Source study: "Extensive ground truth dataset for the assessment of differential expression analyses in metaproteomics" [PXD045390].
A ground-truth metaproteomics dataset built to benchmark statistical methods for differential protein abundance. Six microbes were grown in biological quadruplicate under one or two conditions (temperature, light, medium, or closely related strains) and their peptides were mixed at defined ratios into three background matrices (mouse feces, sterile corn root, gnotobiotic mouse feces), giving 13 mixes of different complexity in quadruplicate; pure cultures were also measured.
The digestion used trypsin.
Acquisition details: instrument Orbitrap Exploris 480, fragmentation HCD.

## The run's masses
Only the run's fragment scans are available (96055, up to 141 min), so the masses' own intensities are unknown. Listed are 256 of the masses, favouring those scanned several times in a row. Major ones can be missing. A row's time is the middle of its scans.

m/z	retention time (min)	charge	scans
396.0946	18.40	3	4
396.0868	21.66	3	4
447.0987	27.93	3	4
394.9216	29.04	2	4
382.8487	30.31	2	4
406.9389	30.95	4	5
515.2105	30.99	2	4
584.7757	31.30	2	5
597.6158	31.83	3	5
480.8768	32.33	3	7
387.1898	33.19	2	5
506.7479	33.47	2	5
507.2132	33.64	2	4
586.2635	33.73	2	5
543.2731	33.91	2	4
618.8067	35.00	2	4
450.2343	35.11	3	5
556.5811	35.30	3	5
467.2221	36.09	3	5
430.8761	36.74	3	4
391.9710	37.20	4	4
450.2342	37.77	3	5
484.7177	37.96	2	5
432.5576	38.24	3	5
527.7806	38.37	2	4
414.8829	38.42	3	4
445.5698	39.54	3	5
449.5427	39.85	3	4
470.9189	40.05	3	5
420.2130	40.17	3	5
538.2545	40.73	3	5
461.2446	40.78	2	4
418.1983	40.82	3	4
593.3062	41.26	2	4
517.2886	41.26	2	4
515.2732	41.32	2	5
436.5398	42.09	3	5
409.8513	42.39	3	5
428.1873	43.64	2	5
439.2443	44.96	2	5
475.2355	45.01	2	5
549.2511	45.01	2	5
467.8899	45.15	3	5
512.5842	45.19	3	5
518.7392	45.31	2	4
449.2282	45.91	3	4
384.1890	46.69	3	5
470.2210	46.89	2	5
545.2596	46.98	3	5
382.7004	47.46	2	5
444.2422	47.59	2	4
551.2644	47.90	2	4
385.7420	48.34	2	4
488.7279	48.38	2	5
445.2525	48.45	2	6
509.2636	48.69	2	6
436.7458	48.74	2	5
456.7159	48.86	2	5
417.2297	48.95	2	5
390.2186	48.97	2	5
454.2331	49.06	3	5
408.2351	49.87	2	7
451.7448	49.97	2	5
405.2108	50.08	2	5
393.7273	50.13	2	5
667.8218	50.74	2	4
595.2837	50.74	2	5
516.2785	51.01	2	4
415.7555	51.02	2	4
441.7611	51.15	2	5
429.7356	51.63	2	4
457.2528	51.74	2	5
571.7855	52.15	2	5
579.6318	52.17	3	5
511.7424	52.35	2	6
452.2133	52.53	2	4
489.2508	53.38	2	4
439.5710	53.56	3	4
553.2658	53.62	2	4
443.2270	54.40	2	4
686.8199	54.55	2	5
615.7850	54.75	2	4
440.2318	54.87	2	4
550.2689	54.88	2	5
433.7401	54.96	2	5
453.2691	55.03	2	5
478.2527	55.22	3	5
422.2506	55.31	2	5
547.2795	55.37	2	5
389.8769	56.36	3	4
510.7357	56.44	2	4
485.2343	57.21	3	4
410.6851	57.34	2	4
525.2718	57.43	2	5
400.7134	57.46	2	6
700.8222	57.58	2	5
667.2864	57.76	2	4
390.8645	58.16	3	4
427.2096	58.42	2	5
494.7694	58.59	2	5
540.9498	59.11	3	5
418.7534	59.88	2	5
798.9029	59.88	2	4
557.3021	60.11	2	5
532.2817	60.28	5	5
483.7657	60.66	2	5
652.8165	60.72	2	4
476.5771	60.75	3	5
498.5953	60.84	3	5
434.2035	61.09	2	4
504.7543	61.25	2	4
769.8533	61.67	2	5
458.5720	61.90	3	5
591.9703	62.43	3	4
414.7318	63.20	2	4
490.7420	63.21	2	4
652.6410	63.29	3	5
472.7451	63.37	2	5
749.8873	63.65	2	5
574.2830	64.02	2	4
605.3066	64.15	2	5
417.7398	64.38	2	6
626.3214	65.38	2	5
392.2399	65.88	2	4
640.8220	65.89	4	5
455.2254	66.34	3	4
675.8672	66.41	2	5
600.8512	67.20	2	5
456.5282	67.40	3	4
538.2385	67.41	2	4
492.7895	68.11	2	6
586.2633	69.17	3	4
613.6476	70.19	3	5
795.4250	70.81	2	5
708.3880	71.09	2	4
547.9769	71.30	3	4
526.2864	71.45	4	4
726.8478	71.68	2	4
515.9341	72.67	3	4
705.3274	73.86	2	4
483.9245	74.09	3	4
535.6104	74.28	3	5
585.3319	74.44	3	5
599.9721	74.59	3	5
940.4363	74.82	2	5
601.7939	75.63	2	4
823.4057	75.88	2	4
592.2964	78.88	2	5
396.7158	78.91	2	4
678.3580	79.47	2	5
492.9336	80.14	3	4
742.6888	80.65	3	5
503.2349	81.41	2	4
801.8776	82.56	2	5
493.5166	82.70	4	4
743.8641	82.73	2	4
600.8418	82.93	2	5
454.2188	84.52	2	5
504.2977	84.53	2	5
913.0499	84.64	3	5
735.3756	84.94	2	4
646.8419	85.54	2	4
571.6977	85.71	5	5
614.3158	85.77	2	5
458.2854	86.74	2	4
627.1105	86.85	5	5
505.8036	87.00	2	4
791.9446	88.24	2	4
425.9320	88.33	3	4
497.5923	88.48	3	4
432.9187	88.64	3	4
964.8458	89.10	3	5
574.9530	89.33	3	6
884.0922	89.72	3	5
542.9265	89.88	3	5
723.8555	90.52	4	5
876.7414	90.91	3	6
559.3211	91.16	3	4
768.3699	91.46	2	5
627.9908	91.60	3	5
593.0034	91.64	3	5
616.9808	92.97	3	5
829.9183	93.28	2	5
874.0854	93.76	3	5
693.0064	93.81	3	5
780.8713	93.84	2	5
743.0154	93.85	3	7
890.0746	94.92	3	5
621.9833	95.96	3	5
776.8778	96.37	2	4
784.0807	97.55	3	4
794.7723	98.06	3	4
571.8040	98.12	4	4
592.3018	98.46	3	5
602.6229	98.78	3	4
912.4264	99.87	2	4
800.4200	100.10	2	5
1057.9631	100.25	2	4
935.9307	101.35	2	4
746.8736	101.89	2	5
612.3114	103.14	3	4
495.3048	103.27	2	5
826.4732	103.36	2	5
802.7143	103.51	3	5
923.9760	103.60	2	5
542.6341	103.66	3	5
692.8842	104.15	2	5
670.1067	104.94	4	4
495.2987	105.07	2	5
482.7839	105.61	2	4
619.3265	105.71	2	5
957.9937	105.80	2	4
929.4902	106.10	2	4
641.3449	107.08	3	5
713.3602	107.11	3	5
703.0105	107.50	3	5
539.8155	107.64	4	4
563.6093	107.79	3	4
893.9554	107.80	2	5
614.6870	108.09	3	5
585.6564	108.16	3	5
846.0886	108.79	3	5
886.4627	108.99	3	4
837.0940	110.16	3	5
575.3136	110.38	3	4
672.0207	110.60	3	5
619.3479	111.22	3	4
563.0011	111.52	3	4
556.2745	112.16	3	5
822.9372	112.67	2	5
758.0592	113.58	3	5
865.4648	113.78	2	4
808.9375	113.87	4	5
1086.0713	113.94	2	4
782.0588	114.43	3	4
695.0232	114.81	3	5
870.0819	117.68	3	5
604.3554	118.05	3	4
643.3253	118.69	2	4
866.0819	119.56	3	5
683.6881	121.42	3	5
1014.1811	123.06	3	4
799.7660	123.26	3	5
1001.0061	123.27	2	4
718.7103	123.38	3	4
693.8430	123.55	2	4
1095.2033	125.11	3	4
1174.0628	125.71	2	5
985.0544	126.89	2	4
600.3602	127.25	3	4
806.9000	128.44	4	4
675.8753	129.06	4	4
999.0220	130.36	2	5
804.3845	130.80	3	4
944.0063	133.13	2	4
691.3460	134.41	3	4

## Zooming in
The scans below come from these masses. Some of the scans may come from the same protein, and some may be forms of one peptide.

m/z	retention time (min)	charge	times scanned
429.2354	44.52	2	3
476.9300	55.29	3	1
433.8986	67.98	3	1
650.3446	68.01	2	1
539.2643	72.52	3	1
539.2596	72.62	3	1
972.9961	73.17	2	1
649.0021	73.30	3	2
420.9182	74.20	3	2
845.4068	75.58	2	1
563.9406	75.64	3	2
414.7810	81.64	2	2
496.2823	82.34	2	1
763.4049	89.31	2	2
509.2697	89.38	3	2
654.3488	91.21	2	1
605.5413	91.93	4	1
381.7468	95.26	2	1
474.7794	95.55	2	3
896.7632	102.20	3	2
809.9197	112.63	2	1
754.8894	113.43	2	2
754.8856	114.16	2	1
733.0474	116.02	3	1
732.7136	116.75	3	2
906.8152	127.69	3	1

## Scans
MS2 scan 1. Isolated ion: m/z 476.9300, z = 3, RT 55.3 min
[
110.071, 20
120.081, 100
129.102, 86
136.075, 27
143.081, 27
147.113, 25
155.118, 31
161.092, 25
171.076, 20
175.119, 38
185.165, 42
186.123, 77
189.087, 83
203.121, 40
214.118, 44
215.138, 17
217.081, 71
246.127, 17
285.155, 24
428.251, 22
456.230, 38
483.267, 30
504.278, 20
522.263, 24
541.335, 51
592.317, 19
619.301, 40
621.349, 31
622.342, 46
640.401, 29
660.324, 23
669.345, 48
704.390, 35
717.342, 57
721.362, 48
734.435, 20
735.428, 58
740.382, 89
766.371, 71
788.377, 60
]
Call: KADLLVAGGFGHSR picked at isotope +1
Reliability: 99%
Other candidates: nothing close
Protein: Universal stress response protein (RL1872, Q1MI44, Rhizobium johnstonii)
Fragment ions: Imm-H 110.071, Imm-F 120.081, y1 175.119, int. VAGG 285.155, b4 428.251, y4 456.230, b5 541.335, b6 640.401, y6 660.324, y7 717.342, y8 788.377

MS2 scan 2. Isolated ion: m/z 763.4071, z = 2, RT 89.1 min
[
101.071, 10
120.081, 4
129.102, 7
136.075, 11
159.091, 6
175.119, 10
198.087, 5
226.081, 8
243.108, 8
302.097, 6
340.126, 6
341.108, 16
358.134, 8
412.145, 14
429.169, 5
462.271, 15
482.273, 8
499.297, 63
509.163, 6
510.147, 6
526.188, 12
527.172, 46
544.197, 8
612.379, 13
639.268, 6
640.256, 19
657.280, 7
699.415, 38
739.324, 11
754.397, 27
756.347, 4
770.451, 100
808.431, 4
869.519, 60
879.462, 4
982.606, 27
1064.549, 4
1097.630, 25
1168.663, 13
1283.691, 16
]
Call: QNDADLVASIPQVR
Reliability: 90%
Other candidates: nothing close
Protein: Universal stress response protein (RL1872, Q1MI44, Rhizobium johnstonii)
Fragment ions: a1 101.071, y1 175.119, b2-NH3 226.081, b2 243.108, int. DAD 302.097, b3-H2O 340.126, b3-NH3 341.108, b3 358.134, b4-NH3 412.145, b4 429.169, y4-NH3 482.273, y4 499.297, b5-H2O 526.188, b5-NH3 527.172, b5 544.197, y5 612.379, b6-H2O 639.268, b6-NH3 640.256, b6 657.280, y6 699.415, b7-NH3 739.324, p-H2O++ 754.397, b7 756.347, y7 770.451, y8 869.519, y9 982.606, y10 1097.630, y11 1168.663, y12 1283.691

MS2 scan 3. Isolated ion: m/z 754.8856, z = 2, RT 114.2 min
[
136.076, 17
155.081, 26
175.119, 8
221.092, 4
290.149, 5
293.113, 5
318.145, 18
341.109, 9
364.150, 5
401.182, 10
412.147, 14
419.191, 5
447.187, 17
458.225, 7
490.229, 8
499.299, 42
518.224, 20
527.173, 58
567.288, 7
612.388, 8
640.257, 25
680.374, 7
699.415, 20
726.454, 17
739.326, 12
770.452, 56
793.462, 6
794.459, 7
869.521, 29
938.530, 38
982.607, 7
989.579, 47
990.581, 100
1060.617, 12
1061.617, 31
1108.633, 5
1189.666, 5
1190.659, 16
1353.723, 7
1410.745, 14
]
Relative to scan 2, this peptide measures about 17.04 Da lighter. The peaks in common include scan 2's y1, y4, y5, y6, y7, y8 and y9.
Call: (pyro)-QNDADLVASIPQVR
Reliability: 99%
Other candidates: nothing close
Protein: Universal stress response protein (RL1872, Q1MI44, Rhizobium johnstonii)
Fragment ions: y1 175.119, b3 341.109, b4 412.147, y4 499.299, b5 527.173, y5 612.388, b6 640.257, y6 699.415, b7 739.326, y7 770.452, y8 869.521, y9 982.607
Likely co-fragmented peptide: LDTAGIPDPDLIIR, 2+, precursor 754.92. Ions: b5 458.225, y6 726.454, y8 938.530, y10 1108.633

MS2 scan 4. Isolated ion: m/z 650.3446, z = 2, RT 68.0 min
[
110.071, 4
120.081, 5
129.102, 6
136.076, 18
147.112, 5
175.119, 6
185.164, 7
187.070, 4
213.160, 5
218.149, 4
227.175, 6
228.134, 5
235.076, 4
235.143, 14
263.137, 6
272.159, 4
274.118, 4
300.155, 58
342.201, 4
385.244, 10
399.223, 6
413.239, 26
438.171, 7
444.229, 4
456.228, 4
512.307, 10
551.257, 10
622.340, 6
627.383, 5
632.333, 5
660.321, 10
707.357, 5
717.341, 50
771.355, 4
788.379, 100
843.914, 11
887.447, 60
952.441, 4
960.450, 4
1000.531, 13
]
Call: ADLLVAGGFGHSR
Reliability: 99%
Other candidates: nothing close
Protein: Universal stress response protein (RL1872, Q1MI44, Rhizobium johnstonii)
Fragment ions: Imm-H 110.071, Imm-F 120.081, y1 175.119, int. LV-CO 185.164, b2 187.070, int. LV 213.160, int. LL 227.175, int. VAG 228.134, a3 272.159, b3 300.155, int. DLL 342.201, a4 385.244, b4 413.239, y9++ 444.229, y4 456.228, b5 512.307, y6 660.321, y7 717.341, y8-NH3 771.355, y8 788.379, y9 887.447, y10 1000.531

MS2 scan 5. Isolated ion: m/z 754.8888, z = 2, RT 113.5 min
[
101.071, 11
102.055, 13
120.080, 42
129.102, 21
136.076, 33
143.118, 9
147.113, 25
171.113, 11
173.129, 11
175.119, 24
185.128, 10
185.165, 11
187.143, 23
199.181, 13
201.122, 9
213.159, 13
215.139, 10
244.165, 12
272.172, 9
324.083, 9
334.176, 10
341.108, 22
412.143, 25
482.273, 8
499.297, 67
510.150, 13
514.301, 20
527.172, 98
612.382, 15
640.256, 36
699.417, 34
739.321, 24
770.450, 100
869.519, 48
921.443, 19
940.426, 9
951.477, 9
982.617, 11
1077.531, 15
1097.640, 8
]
Same precursor as scan 3. The peaks in common include scan 3's b6, b7, y1, y4, y5, y6, y7 and y8.
Call: (pyro)-QNDADLVASIPQVR
Reliability: 99%
Other candidates: nothing close
Protein: Universal stress response protein (RL1872, Q1MI44, Rhizobium johnstonii)
Fragment ions: Imm-Q 101.071, int. VA-CO 143.118, int. VA 171.113, int. SI-CO 173.129, y1 175.119, int. LV-CO 185.165, int. SI 201.122, int. LV 213.159, b3-NH3 324.083, b3 341.108, b4 412.143, y4-NH3 482.273, y4 499.297, b5-NH3 510.150, b5 527.172, y5 612.382, b6 640.256, y6 699.417, b7 739.321, y7 770.450, y8 869.519, y10 1097.640

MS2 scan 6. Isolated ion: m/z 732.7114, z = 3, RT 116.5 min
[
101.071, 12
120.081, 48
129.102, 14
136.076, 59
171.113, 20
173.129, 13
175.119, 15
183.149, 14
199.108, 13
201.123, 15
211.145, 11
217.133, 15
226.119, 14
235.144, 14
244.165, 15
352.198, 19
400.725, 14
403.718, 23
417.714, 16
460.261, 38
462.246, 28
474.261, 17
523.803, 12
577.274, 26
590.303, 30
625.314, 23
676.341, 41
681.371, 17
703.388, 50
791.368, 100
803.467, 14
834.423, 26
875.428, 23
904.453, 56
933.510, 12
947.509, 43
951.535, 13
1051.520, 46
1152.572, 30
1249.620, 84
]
Call: IPQVHQPFPTFIDVDTWR
Reliability: 99%
Other candidates: nothing close
Protein: Universal stress response protein (RL1872, Q1MI44, Rhizobium johnstonii)
Fragment ions: Imm-Q 101.071, Imm-F 120.081, int. PT-CO 171.113, y1 175.119, a2 183.149, int. PT 199.108, b2 211.145, int. PQ 226.119, b6++ 352.198, b7++ 400.725, y3 462.246, b8++ 474.261, y4 577.274, int. PQVHQ 590.303, y10++ 625.314, y5 676.341, b6 703.388, y6 791.368, y7 904.453, b8 947.509, y8 1051.520, y9 1152.572, y10 1249.620

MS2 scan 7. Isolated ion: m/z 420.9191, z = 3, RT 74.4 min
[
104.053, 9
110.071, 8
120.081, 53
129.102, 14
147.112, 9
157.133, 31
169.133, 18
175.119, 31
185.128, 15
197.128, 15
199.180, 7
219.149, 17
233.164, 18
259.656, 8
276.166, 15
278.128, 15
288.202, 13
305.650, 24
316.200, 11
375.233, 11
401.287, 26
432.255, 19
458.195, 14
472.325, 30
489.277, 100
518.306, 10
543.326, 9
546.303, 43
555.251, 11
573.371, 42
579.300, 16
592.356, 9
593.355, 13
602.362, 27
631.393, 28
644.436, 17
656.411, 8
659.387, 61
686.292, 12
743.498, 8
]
Call: LREFILGGVTR
Reliability: 90%
Other candidates: LREFLLGGVTR (confidence 10%)
I/L variants: identical fragment masses.
Protein: Universal stress response protein (RL1872, Q1MI44, Rhizobium johnstonii)
Fragment ions (top candidate): Imm-F 120.081, y1 175.119, y2 276.166, y3 375.233, y4 432.255, y5 489.277, a4 518.306, b4 546.303, y6 602.362, a5 631.393, b5 659.387

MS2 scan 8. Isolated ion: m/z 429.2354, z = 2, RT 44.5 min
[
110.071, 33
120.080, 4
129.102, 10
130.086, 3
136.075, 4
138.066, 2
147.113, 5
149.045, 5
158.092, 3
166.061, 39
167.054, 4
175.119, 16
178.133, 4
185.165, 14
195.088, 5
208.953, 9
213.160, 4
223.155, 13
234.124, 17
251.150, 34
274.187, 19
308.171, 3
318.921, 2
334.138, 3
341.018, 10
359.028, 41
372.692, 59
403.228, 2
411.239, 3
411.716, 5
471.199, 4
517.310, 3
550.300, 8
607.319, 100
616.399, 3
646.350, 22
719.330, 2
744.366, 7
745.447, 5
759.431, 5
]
Call: IHGFEVR
Reliability: 99%
Other candidates: nothing close
Protein: Universal stress response protein (RL1872, Q1MI44, Rhizobium johnstonii)
Fragment ions: Imm-H 110.071, Imm-F 120.080, y1-NH3 158.092, y1 175.119, int. HG 195.088, a2 223.155, b2 251.150, y2 274.187, b3 308.171, int. GFE 334.138, y6++ 372.692, y3 403.228, int. HGFE 471.199, y4 550.300, y5 607.319

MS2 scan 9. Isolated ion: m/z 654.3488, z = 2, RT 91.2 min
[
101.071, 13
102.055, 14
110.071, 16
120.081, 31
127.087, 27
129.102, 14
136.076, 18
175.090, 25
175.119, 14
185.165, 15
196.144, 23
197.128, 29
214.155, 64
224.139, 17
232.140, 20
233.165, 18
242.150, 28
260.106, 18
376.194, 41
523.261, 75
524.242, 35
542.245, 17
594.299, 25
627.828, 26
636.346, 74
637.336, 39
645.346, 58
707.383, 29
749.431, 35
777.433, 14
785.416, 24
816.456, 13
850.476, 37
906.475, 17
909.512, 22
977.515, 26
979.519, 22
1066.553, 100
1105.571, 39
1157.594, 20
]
Call: QLSETLLFGSGR
Reliability: 99%
Other candidates: nothing close
Protein: Universal stress response protein (RL1872, Q1MI44, Rhizobium johnstonii)
Fragment ions: a1 101.071, Imm-E 102.055, Imm-F 120.081, y1 175.119, a2 214.155, b2-H2O 224.139, y2 232.140, b2 242.150, y4 376.194, y5 523.261, b5-NH3 542.245, y6 636.346, p-H2O++ 645.346, y7 749.431, y8 850.476, y9 979.519, y10 1066.553

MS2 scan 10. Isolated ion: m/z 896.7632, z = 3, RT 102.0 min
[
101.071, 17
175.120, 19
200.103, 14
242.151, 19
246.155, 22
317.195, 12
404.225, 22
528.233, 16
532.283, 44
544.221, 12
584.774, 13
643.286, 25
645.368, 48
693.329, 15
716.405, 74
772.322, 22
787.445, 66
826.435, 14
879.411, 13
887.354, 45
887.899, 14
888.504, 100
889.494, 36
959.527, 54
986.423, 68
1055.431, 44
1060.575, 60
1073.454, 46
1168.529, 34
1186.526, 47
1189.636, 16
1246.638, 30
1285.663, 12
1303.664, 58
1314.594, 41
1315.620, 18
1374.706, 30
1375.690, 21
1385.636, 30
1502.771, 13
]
Call: HSGFDVEDVSIQAGGETATAAIQSAAR
Reliability: 99%
Other candidates: nothing close
Protein: Universal stress response protein (RL1872, Q1MI44, Rhizobium johnstonii)
Fragment ions: Imm-Q 101.071, y1 175.120, int. QA 200.103, int. IQ 242.151, y2 246.155, y3 317.195, y4 404.225, b10-H2O++ 528.233, y5 532.283, b5 544.221, b11-H2O++ 584.774, b6 643.286, y6 645.368, b13++ 693.329, y7 716.405, b7 772.322, y8 787.445, b8 887.354, y9 888.504, y10 959.527, b9 986.423, b10-H2O 1055.431, y11 1060.575, b10 1073.454, b11-H2O 1168.529, b11 1186.526, y12 1189.636, y13 1246.638, y14-H2O 1285.663, y14 1303.664, b12 1314.594, y15 1374.706, b13 1385.636, y16 1502.771

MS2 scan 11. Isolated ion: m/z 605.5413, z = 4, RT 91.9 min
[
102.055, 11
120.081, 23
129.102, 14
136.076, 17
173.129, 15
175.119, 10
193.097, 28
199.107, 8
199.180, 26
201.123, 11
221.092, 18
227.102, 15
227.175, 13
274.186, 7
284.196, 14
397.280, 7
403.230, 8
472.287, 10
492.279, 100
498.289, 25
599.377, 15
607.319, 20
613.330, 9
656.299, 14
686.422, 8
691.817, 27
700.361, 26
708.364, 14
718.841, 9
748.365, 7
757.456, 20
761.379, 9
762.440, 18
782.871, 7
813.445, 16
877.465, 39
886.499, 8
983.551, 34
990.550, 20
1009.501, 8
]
Call: DSGNSLREHVTDAISETGFEVR
Reliability: 90%
Other candidates: nothing close
Protein: Universal stress response protein (RL1872, Q1MI44, Rhizobium johnstonii)
Fragment ions: Imm-E 102.055, Imm-F 120.081, y1 175.119, y2 274.186, y3 403.230, y5 607.319, b12++ 656.299, b13++ 691.817, y6 708.364, b14++ 748.365, b15-H2O++ 782.871
Likely co-fragmented peptide: LGLLLSGPPGTGK, 2+, precursor 605.36. Ions: b3 284.196, b4 397.280, y7 613.330, y8 700.361, y9 813.445

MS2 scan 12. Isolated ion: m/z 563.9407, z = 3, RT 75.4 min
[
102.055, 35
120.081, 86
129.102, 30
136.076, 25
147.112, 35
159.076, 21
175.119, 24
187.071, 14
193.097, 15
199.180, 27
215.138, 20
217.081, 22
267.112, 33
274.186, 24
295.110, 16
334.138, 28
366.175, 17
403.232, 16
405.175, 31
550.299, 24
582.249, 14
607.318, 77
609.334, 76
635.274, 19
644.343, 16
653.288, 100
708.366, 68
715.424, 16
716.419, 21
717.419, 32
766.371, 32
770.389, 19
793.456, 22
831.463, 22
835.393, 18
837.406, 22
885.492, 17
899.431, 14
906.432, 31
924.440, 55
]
Relative to scan 11, this peptide measures about 729.34 Da lighter. Recurring here: scan 11's y1, y2, y3, y5 and y6.
Call: EHVTDAISETGFEVR
Reliability: 99%
Other candidates: nothing close
Protein: Universal stress response protein (RL1872, Q1MI44, Rhizobium johnstonii)
Fragment ions: a1 102.055, Imm-F 120.081, int. TG 159.076, y1 175.119, int. TD 217.081, b2 267.112, y2 274.186, b3 366.175, y3 403.232, y4 550.299, b5 582.249, y5 607.318, b6-H2O 635.274, b6 653.288, y6 708.366, b7 766.371, b8-H2O 835.393, y7 837.406, y8-H2O 906.432, y8 924.440
Likely co-fragmented peptide: DAFAIPHDLK, 2+, precursor 563.80. Ions: y1 147.112, b2 187.071, b3 334.138, b4 405.175, y5 609.334, y7 793.456

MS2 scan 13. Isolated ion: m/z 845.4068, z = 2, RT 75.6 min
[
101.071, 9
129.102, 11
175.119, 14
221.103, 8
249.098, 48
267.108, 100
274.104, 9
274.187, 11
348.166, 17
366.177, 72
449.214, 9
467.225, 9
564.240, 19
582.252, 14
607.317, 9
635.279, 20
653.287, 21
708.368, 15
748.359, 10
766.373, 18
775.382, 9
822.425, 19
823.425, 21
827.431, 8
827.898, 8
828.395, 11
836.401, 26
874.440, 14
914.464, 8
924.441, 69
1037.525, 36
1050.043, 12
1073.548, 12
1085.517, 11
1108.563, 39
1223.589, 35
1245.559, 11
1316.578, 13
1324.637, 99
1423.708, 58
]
Same neutral mass as scan 12, at another charge and at about the same time. Recurring here: scan 12's b5, b6, b7, y1, y2, y5, y6 and y8.
Call: EHVTDAISETGFEVR
Reliability: 99%
Other candidates: nothing close
Protein: Universal stress response protein (RL1872, Q1MI44, Rhizobium johnstonii)
Fragment ions: y1 175.119, b2-H2O 249.098, b2 267.108, y2 274.187, b3-H2O 348.166, b3 366.177, b4-H2O 449.214, b4 467.225, b5-H2O 564.240, b5 582.252, y5 607.317, b6-H2O 635.279, b6 653.287, y6 708.368, b7-H2O 748.359, b7 766.373, p-H2O++ 836.401, y8 924.441, y9 1037.525, y10 1108.563, y11 1223.589, y12 1324.637, y13 1423.708

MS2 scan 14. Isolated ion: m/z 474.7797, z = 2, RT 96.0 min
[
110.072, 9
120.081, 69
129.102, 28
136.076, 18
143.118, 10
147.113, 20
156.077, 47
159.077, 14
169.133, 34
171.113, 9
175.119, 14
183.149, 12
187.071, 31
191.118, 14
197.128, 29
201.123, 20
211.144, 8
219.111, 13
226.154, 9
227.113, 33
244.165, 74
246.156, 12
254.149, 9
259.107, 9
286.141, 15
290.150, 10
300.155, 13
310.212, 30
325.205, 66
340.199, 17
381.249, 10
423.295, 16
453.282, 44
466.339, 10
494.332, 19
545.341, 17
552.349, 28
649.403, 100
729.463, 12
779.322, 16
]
Call: ADLPVLLAH
Reliability: 99%
Other candidates: nothing close
Protein: Universal stress response protein (RL1872, Q1MI44, Rhizobium johnstonii)
Fragment ions: Imm-H 110.072, y1 156.077, a2 159.077, int. PV-CO 169.133, int. LP-CO 183.149, b2 187.071, int. PV 197.128, int. LP 211.144, y2 227.113, b3 300.155, int. LPV 310.212, y6++ 325.205, y3 340.199, int. LPVL 423.295, y4 453.282, int. PVLLA 494.332, y5 552.349, y6 649.403

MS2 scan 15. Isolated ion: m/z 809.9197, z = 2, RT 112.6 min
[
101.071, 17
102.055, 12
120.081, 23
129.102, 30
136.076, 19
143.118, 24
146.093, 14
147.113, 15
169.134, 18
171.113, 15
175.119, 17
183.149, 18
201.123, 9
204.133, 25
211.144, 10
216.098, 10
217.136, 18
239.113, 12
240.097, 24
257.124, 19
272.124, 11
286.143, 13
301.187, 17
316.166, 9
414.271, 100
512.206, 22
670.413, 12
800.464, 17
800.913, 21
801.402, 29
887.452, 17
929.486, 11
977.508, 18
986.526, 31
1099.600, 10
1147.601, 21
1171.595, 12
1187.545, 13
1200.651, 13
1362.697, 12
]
Call: PSSFTIVDNAIDLAR
Reliability: 90%
Other candidates: nothing close
Protein: Universal stress response protein (RL1872, Q1MI44, Rhizobium johnstonii)
Fragment ions: Imm-F 120.081, y1 175.119, b3 272.124, p-H2O++ 800.913, p-NH3++ 801.402, y8 887.452, y9 986.526, y10 1099.600, y11 1200.651

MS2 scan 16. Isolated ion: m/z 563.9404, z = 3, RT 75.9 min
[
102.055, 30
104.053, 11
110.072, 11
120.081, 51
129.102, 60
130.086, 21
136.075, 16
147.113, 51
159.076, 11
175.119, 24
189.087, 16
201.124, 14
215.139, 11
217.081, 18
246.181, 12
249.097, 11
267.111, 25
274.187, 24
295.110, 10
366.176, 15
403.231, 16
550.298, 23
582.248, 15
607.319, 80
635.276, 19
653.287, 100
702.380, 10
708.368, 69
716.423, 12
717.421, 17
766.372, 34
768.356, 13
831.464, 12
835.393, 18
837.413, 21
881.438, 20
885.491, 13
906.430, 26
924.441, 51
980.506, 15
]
Same neutral mass as scan 13, in a different charge state and at about the same time. Shared peaks include that scan's b5, b6, b7, y1, y2, y5, y6 and y8.
Call: EHVTDAISETGFEVR
Reliability: 99%
Other candidates: nothing close
Protein: Universal stress response protein (RL1872, Q1MI44, Rhizobium johnstonii)
Fragment ions: a1 102.055, Imm-H 110.072, Imm-F 120.081, int. TG 159.076, y1 175.119, int. TD-CO 189.087, int. VT 201.124, int. TD 217.081, b2-H2O 249.097, b2 267.111, y2 274.187, b3 366.176, y3 403.231, y4 550.298, b5 582.248, y5 607.319, b6-H2O 635.276, b6 653.287, y6 708.368, b7 766.372, b8-H2O 835.393, y7 837.413, y8-H2O 906.430, y8 924.441

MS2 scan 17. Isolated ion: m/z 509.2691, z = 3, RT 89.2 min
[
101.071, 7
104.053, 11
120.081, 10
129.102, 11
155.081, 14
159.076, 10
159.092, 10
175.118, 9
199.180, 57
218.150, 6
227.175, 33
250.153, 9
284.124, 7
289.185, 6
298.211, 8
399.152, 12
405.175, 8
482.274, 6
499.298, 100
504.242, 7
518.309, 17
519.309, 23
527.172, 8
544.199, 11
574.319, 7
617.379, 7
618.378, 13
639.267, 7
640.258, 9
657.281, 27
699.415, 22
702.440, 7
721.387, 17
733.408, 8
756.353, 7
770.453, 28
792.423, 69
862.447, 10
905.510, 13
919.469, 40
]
The same neutral mass as scan 2, at another charge and at about the same time. Shared peaks include that scan's b5, b6, b7, y1, y4, y6 and y7.
Call: QNDADLVASIPQVR
Reliability: 90%
Other candidates: nothing close
Protein: Universal stress response protein (RL1872, Q1MI44, Rhizobium johnstonii)
Fragment ions: a1 101.071, y1 175.118, y4++ 250.153, y4-NH3 482.274, y4 499.298, b5-NH3 527.172, b5 544.199, b6-H2O 639.267, b6-NH3 640.258, b6 657.281, y6 699.415, b7 756.353, y7 770.453
Likely co-fragmented peptide: LLAFDAVAKA, 2+, precursor 509.80. Ions: y2 218.150, b2 227.175, y3 289.185, b3 298.211, y6 574.319, y7 721.387, y8 792.423, y9 905.510

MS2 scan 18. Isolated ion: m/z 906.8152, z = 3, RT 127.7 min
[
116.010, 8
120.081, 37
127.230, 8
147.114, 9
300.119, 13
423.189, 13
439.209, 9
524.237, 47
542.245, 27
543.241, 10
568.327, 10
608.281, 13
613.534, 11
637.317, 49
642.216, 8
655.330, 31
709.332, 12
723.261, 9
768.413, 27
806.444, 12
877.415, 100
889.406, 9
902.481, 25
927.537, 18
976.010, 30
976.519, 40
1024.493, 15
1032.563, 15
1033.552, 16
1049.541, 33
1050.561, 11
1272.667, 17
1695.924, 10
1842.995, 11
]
Call: (pyro)-QLSETLLFGSGRPLVLFPATSVC(cam)SR
Reliability: 90%
Other candidates: nothing close
Protein: Universal stress response protein (RL1872, Q1MI44, Rhizobium johnstonii)
Fragment ions: Imm-F 120.081, b4-H2O 423.189, y8++ 439.209, b5-H2O 524.237, b5 542.245, y5 608.281, b6-H2O 637.317, b6 655.330, y6 709.332, b7 768.413, y8 877.415, y17++ 902.481, y18++ 976.010, y18++ iso1 976.519, y9 1024.493, y19++ 1032.563, b12 1272.667

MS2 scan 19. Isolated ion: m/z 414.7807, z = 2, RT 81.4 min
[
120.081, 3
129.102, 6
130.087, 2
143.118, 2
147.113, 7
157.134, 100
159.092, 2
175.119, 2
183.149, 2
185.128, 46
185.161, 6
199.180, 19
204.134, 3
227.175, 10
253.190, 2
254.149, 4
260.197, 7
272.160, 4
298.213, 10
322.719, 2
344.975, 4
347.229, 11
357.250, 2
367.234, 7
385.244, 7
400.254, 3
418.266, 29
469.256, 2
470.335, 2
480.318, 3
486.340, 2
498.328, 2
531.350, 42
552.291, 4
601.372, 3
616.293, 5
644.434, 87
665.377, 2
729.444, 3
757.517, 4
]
Call: ALLIASLK
Reliability: 98%
Other candidates: nothing close
Protein: Universal stress response protein (RL1872, Q1MI44, Rhizobium johnstonii)
Fragment ions: y1-H2O 129.102, y1-NH3 130.087, y1 147.113, a2 157.134, b2 185.128, int. LL-CO 199.180, int. LL 227.175, int. IAS-H2O 254.149, y2 260.197, int. IAS 272.160, b3 298.213, y6++ 322.719, y3 347.229, int. LIAS 385.244, y4-H2O 400.254, y4 418.266, y5 531.350, y6 644.434, y7 757.517

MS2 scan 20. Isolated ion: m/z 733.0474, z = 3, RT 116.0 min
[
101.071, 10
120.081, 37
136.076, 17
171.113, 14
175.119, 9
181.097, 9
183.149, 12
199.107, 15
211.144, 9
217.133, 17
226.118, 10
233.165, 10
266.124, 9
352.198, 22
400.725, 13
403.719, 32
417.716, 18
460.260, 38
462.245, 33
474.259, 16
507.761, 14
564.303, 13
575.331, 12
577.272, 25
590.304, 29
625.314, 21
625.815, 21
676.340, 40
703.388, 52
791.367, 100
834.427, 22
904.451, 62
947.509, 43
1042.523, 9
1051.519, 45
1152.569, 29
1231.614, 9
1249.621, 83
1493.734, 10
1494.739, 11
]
Call: IPQVHQPFPTFIDVDTWR picked at isotope +1
Reliability: 99%
Other candidates: nothing close
Protein: Universal stress response protein (RL1872, Q1MI44, Rhizobium johnstonii)
Fragment ions: Imm-Q 101.071, Imm-F 120.081, int. PT-CO 171.113, y1 175.119, int. PT-H2O 181.097, a2 183.149, int. PT 199.107, b2 211.144, int. PQ 226.118, int. HQ 266.124, b6++ 352.198, b7++ 400.725, y3 462.245, b8++ 474.259, b10-H2O++ 564.303, b5 575.331, y4 577.272, int. PQVHQ 590.304, y10++ 625.314, y10++ iso1 625.815, y5 676.340, b6 703.388, y6 791.367, y7 904.451, b8 947.509, y8 1051.519, y9 1152.569, y10-H2O 1231.614, y10 1249.621, y12 1493.734, y12 iso1 1494.739

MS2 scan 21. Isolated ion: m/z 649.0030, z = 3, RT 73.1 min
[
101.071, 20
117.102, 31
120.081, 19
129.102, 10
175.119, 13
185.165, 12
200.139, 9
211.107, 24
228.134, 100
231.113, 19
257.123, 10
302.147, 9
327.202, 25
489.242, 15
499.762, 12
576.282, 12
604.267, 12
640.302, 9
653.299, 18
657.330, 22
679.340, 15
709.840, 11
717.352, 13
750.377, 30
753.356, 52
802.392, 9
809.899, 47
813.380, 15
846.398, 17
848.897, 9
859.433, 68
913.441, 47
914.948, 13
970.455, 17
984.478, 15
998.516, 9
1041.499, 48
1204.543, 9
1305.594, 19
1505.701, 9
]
Call: VQVISITDDKEIDEANR
Reliability: 99%
Other candidates: nothing close
Protein: Universal stress response protein (RL1872, Q1MI44, Rhizobium johnstonii)
Fragment ions: Imm-Q 101.071, y1 175.119, a2 200.139, b2-NH3 211.107, b2 228.134, b3 327.202, y4 489.242, y5 604.267, y11++ 653.299, y12++ 709.840, y6 717.352, y13++ 753.356, y14++ 809.899, y7 846.398, y15++ 859.433, y16-NH3++ 914.948, y10 1204.543, y11 1305.594, y13 1505.701

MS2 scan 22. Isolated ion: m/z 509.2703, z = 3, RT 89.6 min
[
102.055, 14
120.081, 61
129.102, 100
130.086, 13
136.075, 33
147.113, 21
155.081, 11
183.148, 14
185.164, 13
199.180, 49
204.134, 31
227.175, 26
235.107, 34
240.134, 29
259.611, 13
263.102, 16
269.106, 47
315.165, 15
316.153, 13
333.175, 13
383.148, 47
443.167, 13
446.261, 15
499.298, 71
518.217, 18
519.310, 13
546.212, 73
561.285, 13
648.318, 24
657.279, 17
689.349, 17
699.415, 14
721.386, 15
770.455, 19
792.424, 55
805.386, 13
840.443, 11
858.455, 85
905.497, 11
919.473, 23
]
Same precursor as scan 17 and at about the same time. Shared peaks include that scan's b6, y4, y6 and y7.
Call: QNDADLVASIPQVR
Reliability: 85%
Other candidates: AHDTLSRIADLGEK (confidence 10%)
More than one sequence is compatible with the scan.
Protein: Universal stress response protein (RL1872, Q1MI44, Rhizobium johnstonii)
Fragment ions (top candidate): y4 499.298, b6 657.279, y6 699.415, y7 770.455
Likely co-fragmented peptide: MHNYLDFEKPISDLEGK, 4+, precursor 509.75. Ions: y1 147.113, y2 204.134, b2 269.106, y3 333.175, b3 383.148, y4 446.261, b4 546.212, y5 561.285, y6 648.318, y8 858.455

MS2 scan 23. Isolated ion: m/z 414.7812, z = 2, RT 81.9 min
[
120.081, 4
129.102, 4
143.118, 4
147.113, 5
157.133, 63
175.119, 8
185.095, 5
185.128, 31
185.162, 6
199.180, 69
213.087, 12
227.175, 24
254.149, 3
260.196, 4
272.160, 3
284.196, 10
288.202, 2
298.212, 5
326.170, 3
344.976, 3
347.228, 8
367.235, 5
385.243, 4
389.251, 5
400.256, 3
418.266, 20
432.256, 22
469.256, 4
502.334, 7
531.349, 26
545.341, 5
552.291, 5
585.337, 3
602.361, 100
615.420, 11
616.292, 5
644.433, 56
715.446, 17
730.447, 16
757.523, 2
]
The same precursor as scan 19 and at about the same time. Shared peaks include scan 19's b3, y1, y2, y3, y4, y5, y6 and y7.
Call: ALLIASLK
Reliability: 98%
Other candidates: nothing close
Protein: Universal stress response protein (RL1872, Q1MI44, Rhizobium johnstonii)
Fragment ions: y1-H2O 129.102, y1 147.113, a2 157.133, b2 185.128, int. IAS-H2O 254.149, y2 260.196, int. IAS 272.160, b3 298.212, y3 347.228, int. LIAS 385.243, y4-H2O 400.256, y4 418.266, y5 531.349, y6 644.433, y7 757.523

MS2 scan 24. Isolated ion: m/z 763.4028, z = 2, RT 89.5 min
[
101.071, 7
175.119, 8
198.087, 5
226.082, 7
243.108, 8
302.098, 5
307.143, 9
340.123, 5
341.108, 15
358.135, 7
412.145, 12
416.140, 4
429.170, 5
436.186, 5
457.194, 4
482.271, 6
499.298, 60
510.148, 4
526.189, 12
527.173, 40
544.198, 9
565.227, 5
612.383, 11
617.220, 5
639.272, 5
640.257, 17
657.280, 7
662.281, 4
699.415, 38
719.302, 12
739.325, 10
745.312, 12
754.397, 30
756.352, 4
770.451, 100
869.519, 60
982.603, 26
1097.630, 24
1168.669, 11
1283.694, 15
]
Same neutral mass as scan 22, at another charge and at about the same time. Recurring here: scan 22's b6, y4, y6 and y7.
Call: QNDADLVASIPQVR
Reliability: 99%
Other candidates: nothing close
Protein: Universal stress response protein (RL1872, Q1MI44, Rhizobium johnstonii)
Fragment ions: a1 101.071, y1 175.119, b2-NH3 226.082, b2 243.108, int. DAD 302.098, b3-H2O 340.123, b3-NH3 341.108, b3 358.135, b4-NH3 412.145, int. NDAD 416.140, b4 429.170, y4-NH3 482.271, y4 499.298, b5-H2O 526.189, b5-NH3 527.173, b5 544.198, y5 612.383, b6-H2O 639.272, b6-NH3 640.257, b6 657.280, y6 699.415, b7-NH3 739.325, p-H2O++ 754.397, b7 756.352, y7 770.451, y8 869.519, y9 982.603, y10 1097.630, y11 1168.669, y12 1283.694

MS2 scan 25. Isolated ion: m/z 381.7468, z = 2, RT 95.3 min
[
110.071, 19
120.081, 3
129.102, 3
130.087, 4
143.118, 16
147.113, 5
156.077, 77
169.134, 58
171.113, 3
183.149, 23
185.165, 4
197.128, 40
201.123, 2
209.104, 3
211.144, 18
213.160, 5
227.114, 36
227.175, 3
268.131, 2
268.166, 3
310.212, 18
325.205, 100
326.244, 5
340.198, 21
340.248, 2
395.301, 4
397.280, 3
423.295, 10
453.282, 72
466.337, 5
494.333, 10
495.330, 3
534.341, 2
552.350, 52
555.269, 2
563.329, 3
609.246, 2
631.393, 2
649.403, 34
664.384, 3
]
Against scan 14, this peptide measures about 186.07 Da lighter. Recurring here: that scan's y1, y2, y3, y4, y5, y6 and y6++.
Call: LPVLLAH
Reliability: 99%
Other candidates: nothing close
Protein: Universal stress response protein (RL1872, Q1MI44, Rhizobium johnstonii)
Fragment ions: Imm-H 110.071, y1 156.077, int. PV-CO 169.134, a2 183.149, int. VL-CO 185.165, int. PV 197.128, y2-H2O 209.104, b2 211.144, int. VL 213.160, y2 227.114, int. LL 227.175, b3 310.212, y6++ 325.205, int. VLL 326.244, y3 340.198, a4 395.301, int. VLLA 397.280, b4 423.295, y4 453.282, int. PVLLA 494.333, y5 552.350, y6 649.403

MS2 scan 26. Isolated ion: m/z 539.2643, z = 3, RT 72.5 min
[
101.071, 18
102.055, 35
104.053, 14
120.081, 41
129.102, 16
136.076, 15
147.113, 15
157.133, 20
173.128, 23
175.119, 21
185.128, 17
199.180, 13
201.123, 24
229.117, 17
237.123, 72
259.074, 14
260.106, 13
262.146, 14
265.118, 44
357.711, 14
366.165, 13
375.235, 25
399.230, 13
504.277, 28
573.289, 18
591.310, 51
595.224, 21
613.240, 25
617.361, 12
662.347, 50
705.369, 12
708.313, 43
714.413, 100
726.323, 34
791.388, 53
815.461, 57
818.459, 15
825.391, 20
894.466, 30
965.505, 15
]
Call: C(cam)HDLSIVEASELSR
Reliability: 99%
Other candidates: nothing close
Protein: Universal stress response protein (RL1872, Q1MI44, Rhizobium johnstonii)
Fragment ions: Imm-E 102.055, y1 175.119, y3 375.235, y4 504.277, y5 591.310, b5-H2O 595.224, b5 613.240, y6 662.347, b6-H2O 708.313, b6 726.323, y7 791.388, b7 825.391

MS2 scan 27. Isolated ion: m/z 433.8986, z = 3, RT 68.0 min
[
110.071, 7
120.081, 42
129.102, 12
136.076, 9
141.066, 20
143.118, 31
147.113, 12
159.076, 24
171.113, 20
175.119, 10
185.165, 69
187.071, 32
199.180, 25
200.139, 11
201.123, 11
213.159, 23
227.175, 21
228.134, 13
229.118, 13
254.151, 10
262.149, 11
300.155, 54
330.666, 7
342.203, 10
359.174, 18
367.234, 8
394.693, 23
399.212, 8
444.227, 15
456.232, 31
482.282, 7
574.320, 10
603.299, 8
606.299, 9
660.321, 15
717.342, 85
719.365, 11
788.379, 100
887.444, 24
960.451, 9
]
The same neutral mass as scan 4, in a different charge state and at about the same time. The peaks in common include that scan's b3, y1, y4, y6, y7, y8, y9 and y9++.
Call: ADLLVAGGFGHSR
Reliability: 99%
Other candidates: nothing close
Protein: Universal stress response protein (RL1872, Q1MI44, Rhizobium johnstonii)
Fragment ions: Imm-H 110.071, Imm-F 120.081, int. VA-CO 143.118, a2 159.076, int. VA 171.113, y1 175.119, int. LV-CO 185.165, b2 187.071, int. LL-CO 199.180, int. DL-CO 201.123, int. LV 213.159, int. LL 227.175, int. VAG 228.134, int. DL 229.118, y2 262.149, b3 300.155, y6++ 330.666, int. DLL 342.203, y7++ 359.174, y8++ 394.693, y3 399.212, y9++ 444.227, y4 456.232, y5 603.299, y6 660.321, y7 717.342, y8 788.379, y9 887.444

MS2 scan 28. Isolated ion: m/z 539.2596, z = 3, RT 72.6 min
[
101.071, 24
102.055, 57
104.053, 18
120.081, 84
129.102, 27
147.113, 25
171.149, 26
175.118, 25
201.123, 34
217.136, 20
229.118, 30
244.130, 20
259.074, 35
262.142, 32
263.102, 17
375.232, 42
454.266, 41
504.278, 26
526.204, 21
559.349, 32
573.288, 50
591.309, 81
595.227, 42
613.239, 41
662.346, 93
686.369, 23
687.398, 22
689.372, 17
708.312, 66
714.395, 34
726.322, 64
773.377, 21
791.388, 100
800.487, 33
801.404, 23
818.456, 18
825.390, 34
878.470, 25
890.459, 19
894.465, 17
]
Same precursor as scan 26 and at about the same time. Shared peaks include scan 26's b6, b7, y1, y3, y4, y5, y6 and y7.
Call: C(cam)HDLSIVEASELSR
Reliability: 90%
Other candidates: nothing close
Protein: Universal stress response protein (RL1872, Q1MI44, Rhizobium johnstonii)
Fragment ions: Imm-E 102.055, y1 175.118, int. LS 201.123, int. DL 229.118, y4-NH3++ 244.130, y3 375.232, y4 504.278, b4 526.204, y5 591.309, b5-H2O 595.227, b5 613.239, y6 662.346, b6-H2O 708.312, b6 726.322, y7-H2O 773.377, y7 791.388, b7 825.390, y8 890.459

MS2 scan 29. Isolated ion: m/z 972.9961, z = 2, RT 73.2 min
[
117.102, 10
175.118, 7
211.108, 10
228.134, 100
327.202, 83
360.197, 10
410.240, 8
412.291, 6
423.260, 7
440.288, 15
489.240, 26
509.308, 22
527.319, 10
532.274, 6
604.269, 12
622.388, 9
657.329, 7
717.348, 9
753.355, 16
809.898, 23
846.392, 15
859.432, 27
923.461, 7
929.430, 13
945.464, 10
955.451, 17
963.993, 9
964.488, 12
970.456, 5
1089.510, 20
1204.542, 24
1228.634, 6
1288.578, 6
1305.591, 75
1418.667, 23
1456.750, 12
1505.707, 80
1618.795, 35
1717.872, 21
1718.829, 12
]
The same neutral mass as scan 21, at another charge and at about the same time. Recurring here: that scan's y6, y7, y10, y11, y13, y13++, y14++ and y15++.
Call: VQVISITDDKEIDEANR
Reliability: 99%
Other candidates: nothing close
Protein: Universal stress response protein (RL1872, Q1MI44, Rhizobium johnstonii)
Fragment ions: y1 175.118, b2-NH3 211.108, b2 228.134, b3 327.202, y3 360.197, a4 412.291, b4-NH3 423.260, b4 440.288, y4 489.240, b5-H2O 509.308, b5 527.319, y5 604.269, b6-H2O 622.388, y6 717.348, y13++ 753.355, y14++ 809.898, y7 846.392, y15++ 859.432, y16++ 923.461, p-H2O++ 963.993, p-NH3++ 964.488, y9 1089.510, y10 1204.542, b11 1228.634, y11 1305.591, y12 1418.667, b13 1456.750, y13 1505.707, y14 1618.795, y15 1717.872

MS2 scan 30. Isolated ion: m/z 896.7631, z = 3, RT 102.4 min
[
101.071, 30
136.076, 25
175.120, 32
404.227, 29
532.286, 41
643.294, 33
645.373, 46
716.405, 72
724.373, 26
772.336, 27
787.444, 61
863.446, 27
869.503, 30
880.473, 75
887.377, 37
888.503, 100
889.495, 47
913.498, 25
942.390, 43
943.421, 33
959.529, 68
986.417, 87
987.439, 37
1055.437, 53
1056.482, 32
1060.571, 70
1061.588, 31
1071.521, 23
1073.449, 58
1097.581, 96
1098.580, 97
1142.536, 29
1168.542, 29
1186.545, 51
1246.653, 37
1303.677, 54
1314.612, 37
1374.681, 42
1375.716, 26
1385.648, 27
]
The same precursor as scan 10 and at about the same time. The peaks in common include that scan's y7, y8, y9, y10, y11, y13, y14 and y15.
Call: HSGFDVEDVSIQAGGETATAAIQSAAR
Reliability: 99%
Other candidates: nothing close
Protein: Universal stress response protein (RL1872, Q1MI44, Rhizobium johnstonii)
Fragment ions: Imm-Q 101.071, y1 175.120, y4 404.227, y5 532.286, b6 643.294, y6 645.373, y7 716.405, b7 772.336, y8 787.444, y9 888.503, y10 959.529, b9 986.417, b10-H2O 1055.437, y11 1060.571, b10 1073.449, b11-H2O 1168.542, b11 1186.545, y13 1246.653, y14 1303.677, b12 1314.612, y15 1374.681, b13 1385.648

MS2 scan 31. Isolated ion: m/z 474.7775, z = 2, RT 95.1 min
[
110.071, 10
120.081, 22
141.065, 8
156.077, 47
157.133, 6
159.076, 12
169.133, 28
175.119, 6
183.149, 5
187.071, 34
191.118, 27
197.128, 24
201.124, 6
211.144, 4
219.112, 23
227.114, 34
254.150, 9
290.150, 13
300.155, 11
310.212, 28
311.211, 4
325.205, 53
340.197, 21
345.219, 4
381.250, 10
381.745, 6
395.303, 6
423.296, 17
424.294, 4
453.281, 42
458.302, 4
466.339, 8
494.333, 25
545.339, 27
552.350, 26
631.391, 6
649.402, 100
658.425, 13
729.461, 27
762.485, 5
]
Same precursor as scan 14. Shared peaks include that scan's b3, y1, y2, y3, y4, y5, y6 and y6++.
Call: ADLPVLLAH
Reliability: 99%
Other candidates: nothing close
Protein: Universal stress response protein (RL1872, Q1MI44, Rhizobium johnstonii)
Fragment ions: Imm-H 110.071, y1 156.077, a2 159.076, int. PV-CO 169.133, int. LP-CO 183.149, b2 187.071, int. PV 197.128, int. LP 211.144, y2 227.114, b3 300.155, int. LPV 310.212, y6++ 325.205, y3 340.197, y7++ 381.745, int. LPVL 423.296, y4 453.281, int. PVLLA 494.333, y5 552.350, y6 649.402, y7 762.485

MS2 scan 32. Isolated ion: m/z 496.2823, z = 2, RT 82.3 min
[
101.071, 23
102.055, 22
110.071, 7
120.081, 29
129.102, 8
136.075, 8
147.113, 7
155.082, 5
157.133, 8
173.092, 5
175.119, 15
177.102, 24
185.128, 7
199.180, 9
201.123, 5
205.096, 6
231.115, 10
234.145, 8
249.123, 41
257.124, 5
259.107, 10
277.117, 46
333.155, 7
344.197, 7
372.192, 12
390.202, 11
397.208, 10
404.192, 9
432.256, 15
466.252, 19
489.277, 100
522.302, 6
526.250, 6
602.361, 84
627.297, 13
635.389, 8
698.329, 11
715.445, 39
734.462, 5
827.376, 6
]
Relative to scan 7, the neutral mass is about 269.19 Da lighter. The peaks in common include that scan's y1, y4, y5 and y6. Moved by the same mass: that scan's b4 to 277.117 (b2 here), b5 to 390.202 (b3 here).
Call: EFILGGVTR
Reliability: 90%
Other candidates: EFLLGGVTR (confidence 10%)
I/L variants: identical fragment masses.
Protein: Universal stress response protein (RL1872, Q1MI44, Rhizobium johnstonii)
Fragment ions (top candidate): a1 102.055, Imm-F 120.081, y1 175.119, int. VT 201.123, a2 249.123, b2-H2O 259.107, b2 277.117, b3-H2O 372.192, b3 390.202, y4 432.256, y5 489.277, y6 602.361, y7 715.445
Likely co-fragmented peptide: GFQAIAAEATEYSK, 3+, precursor 495.91. Ions: y1 147.113, b2 205.096, y2 234.145, b3 333.155, y3 397.208, b4 404.192, y4 526.250, y5 627.297, y7 827.376

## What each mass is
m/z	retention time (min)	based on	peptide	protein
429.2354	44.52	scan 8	IHGFEVR	Universal stress response protein (Q1MI44)
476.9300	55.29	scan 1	KADLLVAGGFGHSR picked at isotope +1	Universal stress response protein (Q1MI44)
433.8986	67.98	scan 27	ADLLVAGGFGHSR	Universal stress response protein (Q1MI44)
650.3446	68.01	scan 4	ADLLVAGGFGHSR	Universal stress response protein (Q1MI44)
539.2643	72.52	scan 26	C(cam)HDLSIVEASELSR	Universal stress response protein (Q1MI44)
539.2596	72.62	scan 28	C(cam)HDLSIVEASELSR	Universal stress response protein (Q1MI44)
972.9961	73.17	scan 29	VQVISITDDKEIDEANR	Universal stress response protein (Q1MI44)
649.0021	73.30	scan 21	VQVISITDDKEIDEANR	Universal stress response protein (Q1MI44)
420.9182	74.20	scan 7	LREFILGGVTR	Universal stress response protein (Q1MI44)
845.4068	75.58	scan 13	EHVTDAISETGFEVR	Universal stress response protein (Q1MI44)
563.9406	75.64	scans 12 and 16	EHVTDAISETGFEVR	Universal stress response protein (Q1MI44)
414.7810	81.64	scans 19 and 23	ALLIASLK	Universal stress response protein (Q1MI44)
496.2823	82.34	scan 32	EFILGGVTR	Universal stress response protein (Q1MI44)
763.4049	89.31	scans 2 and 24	QNDADLVASIPQVR	Universal stress response protein (Q1MI44)
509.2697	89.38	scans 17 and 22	QNDADLVASIPQVR	Universal stress response protein (Q1MI44)
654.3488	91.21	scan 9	QLSETLLFGSGR	Universal stress response protein (Q1MI44)
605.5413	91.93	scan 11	DSGNSLREHVTDAISETGFEVR	Universal stress response protein (Q1MI44)
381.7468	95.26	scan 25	LPVLLAH	Universal stress response protein (Q1MI44)
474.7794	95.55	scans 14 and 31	ADLPVLLAH	Universal stress response protein (Q1MI44)
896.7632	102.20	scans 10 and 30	HSGFDVEDVSIQAGGETATAAIQSAAR	Universal stress response protein (Q1MI44)
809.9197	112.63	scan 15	PSSFTIVDNAIDLAR	Universal stress response protein (Q1MI44)
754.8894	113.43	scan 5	(pyro)-QNDADLVASIPQVR	Universal stress response protein (Q1MI44)
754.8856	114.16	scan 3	(pyro)-QNDADLVASIPQVR	Universal stress response protein (Q1MI44)
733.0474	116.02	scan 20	IPQVHQPFPTFIDVDTWR picked at isotope +1	Universal stress response protein (Q1MI44)
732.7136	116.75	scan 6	IPQVHQPFPTFIDVDTWR	Universal stress response protein (Q1MI44)
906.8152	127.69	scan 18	(pyro)-QLSETLLFGSGRPLVLFPATSVC(cam)SR	Universal stress response protein (Q1MI44)

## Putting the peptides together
- Scans 1, 2, 3, 4, 5, 6, 7, 8, 9, 10, 11, 12, 13, 14, 15, 16, 17, 18, 19, 20, 21, 22, 23, 24, 25, 26, 27, 28, 29, 30, 31 and 32: 18 peptides of Universal stress response protein (RL1872, Q1MI44, Rhizobium johnstonii). These scans cover residues 15-61, 70-98, 112-150, 181-232, 235-259 and 265-273 of its 273 residues.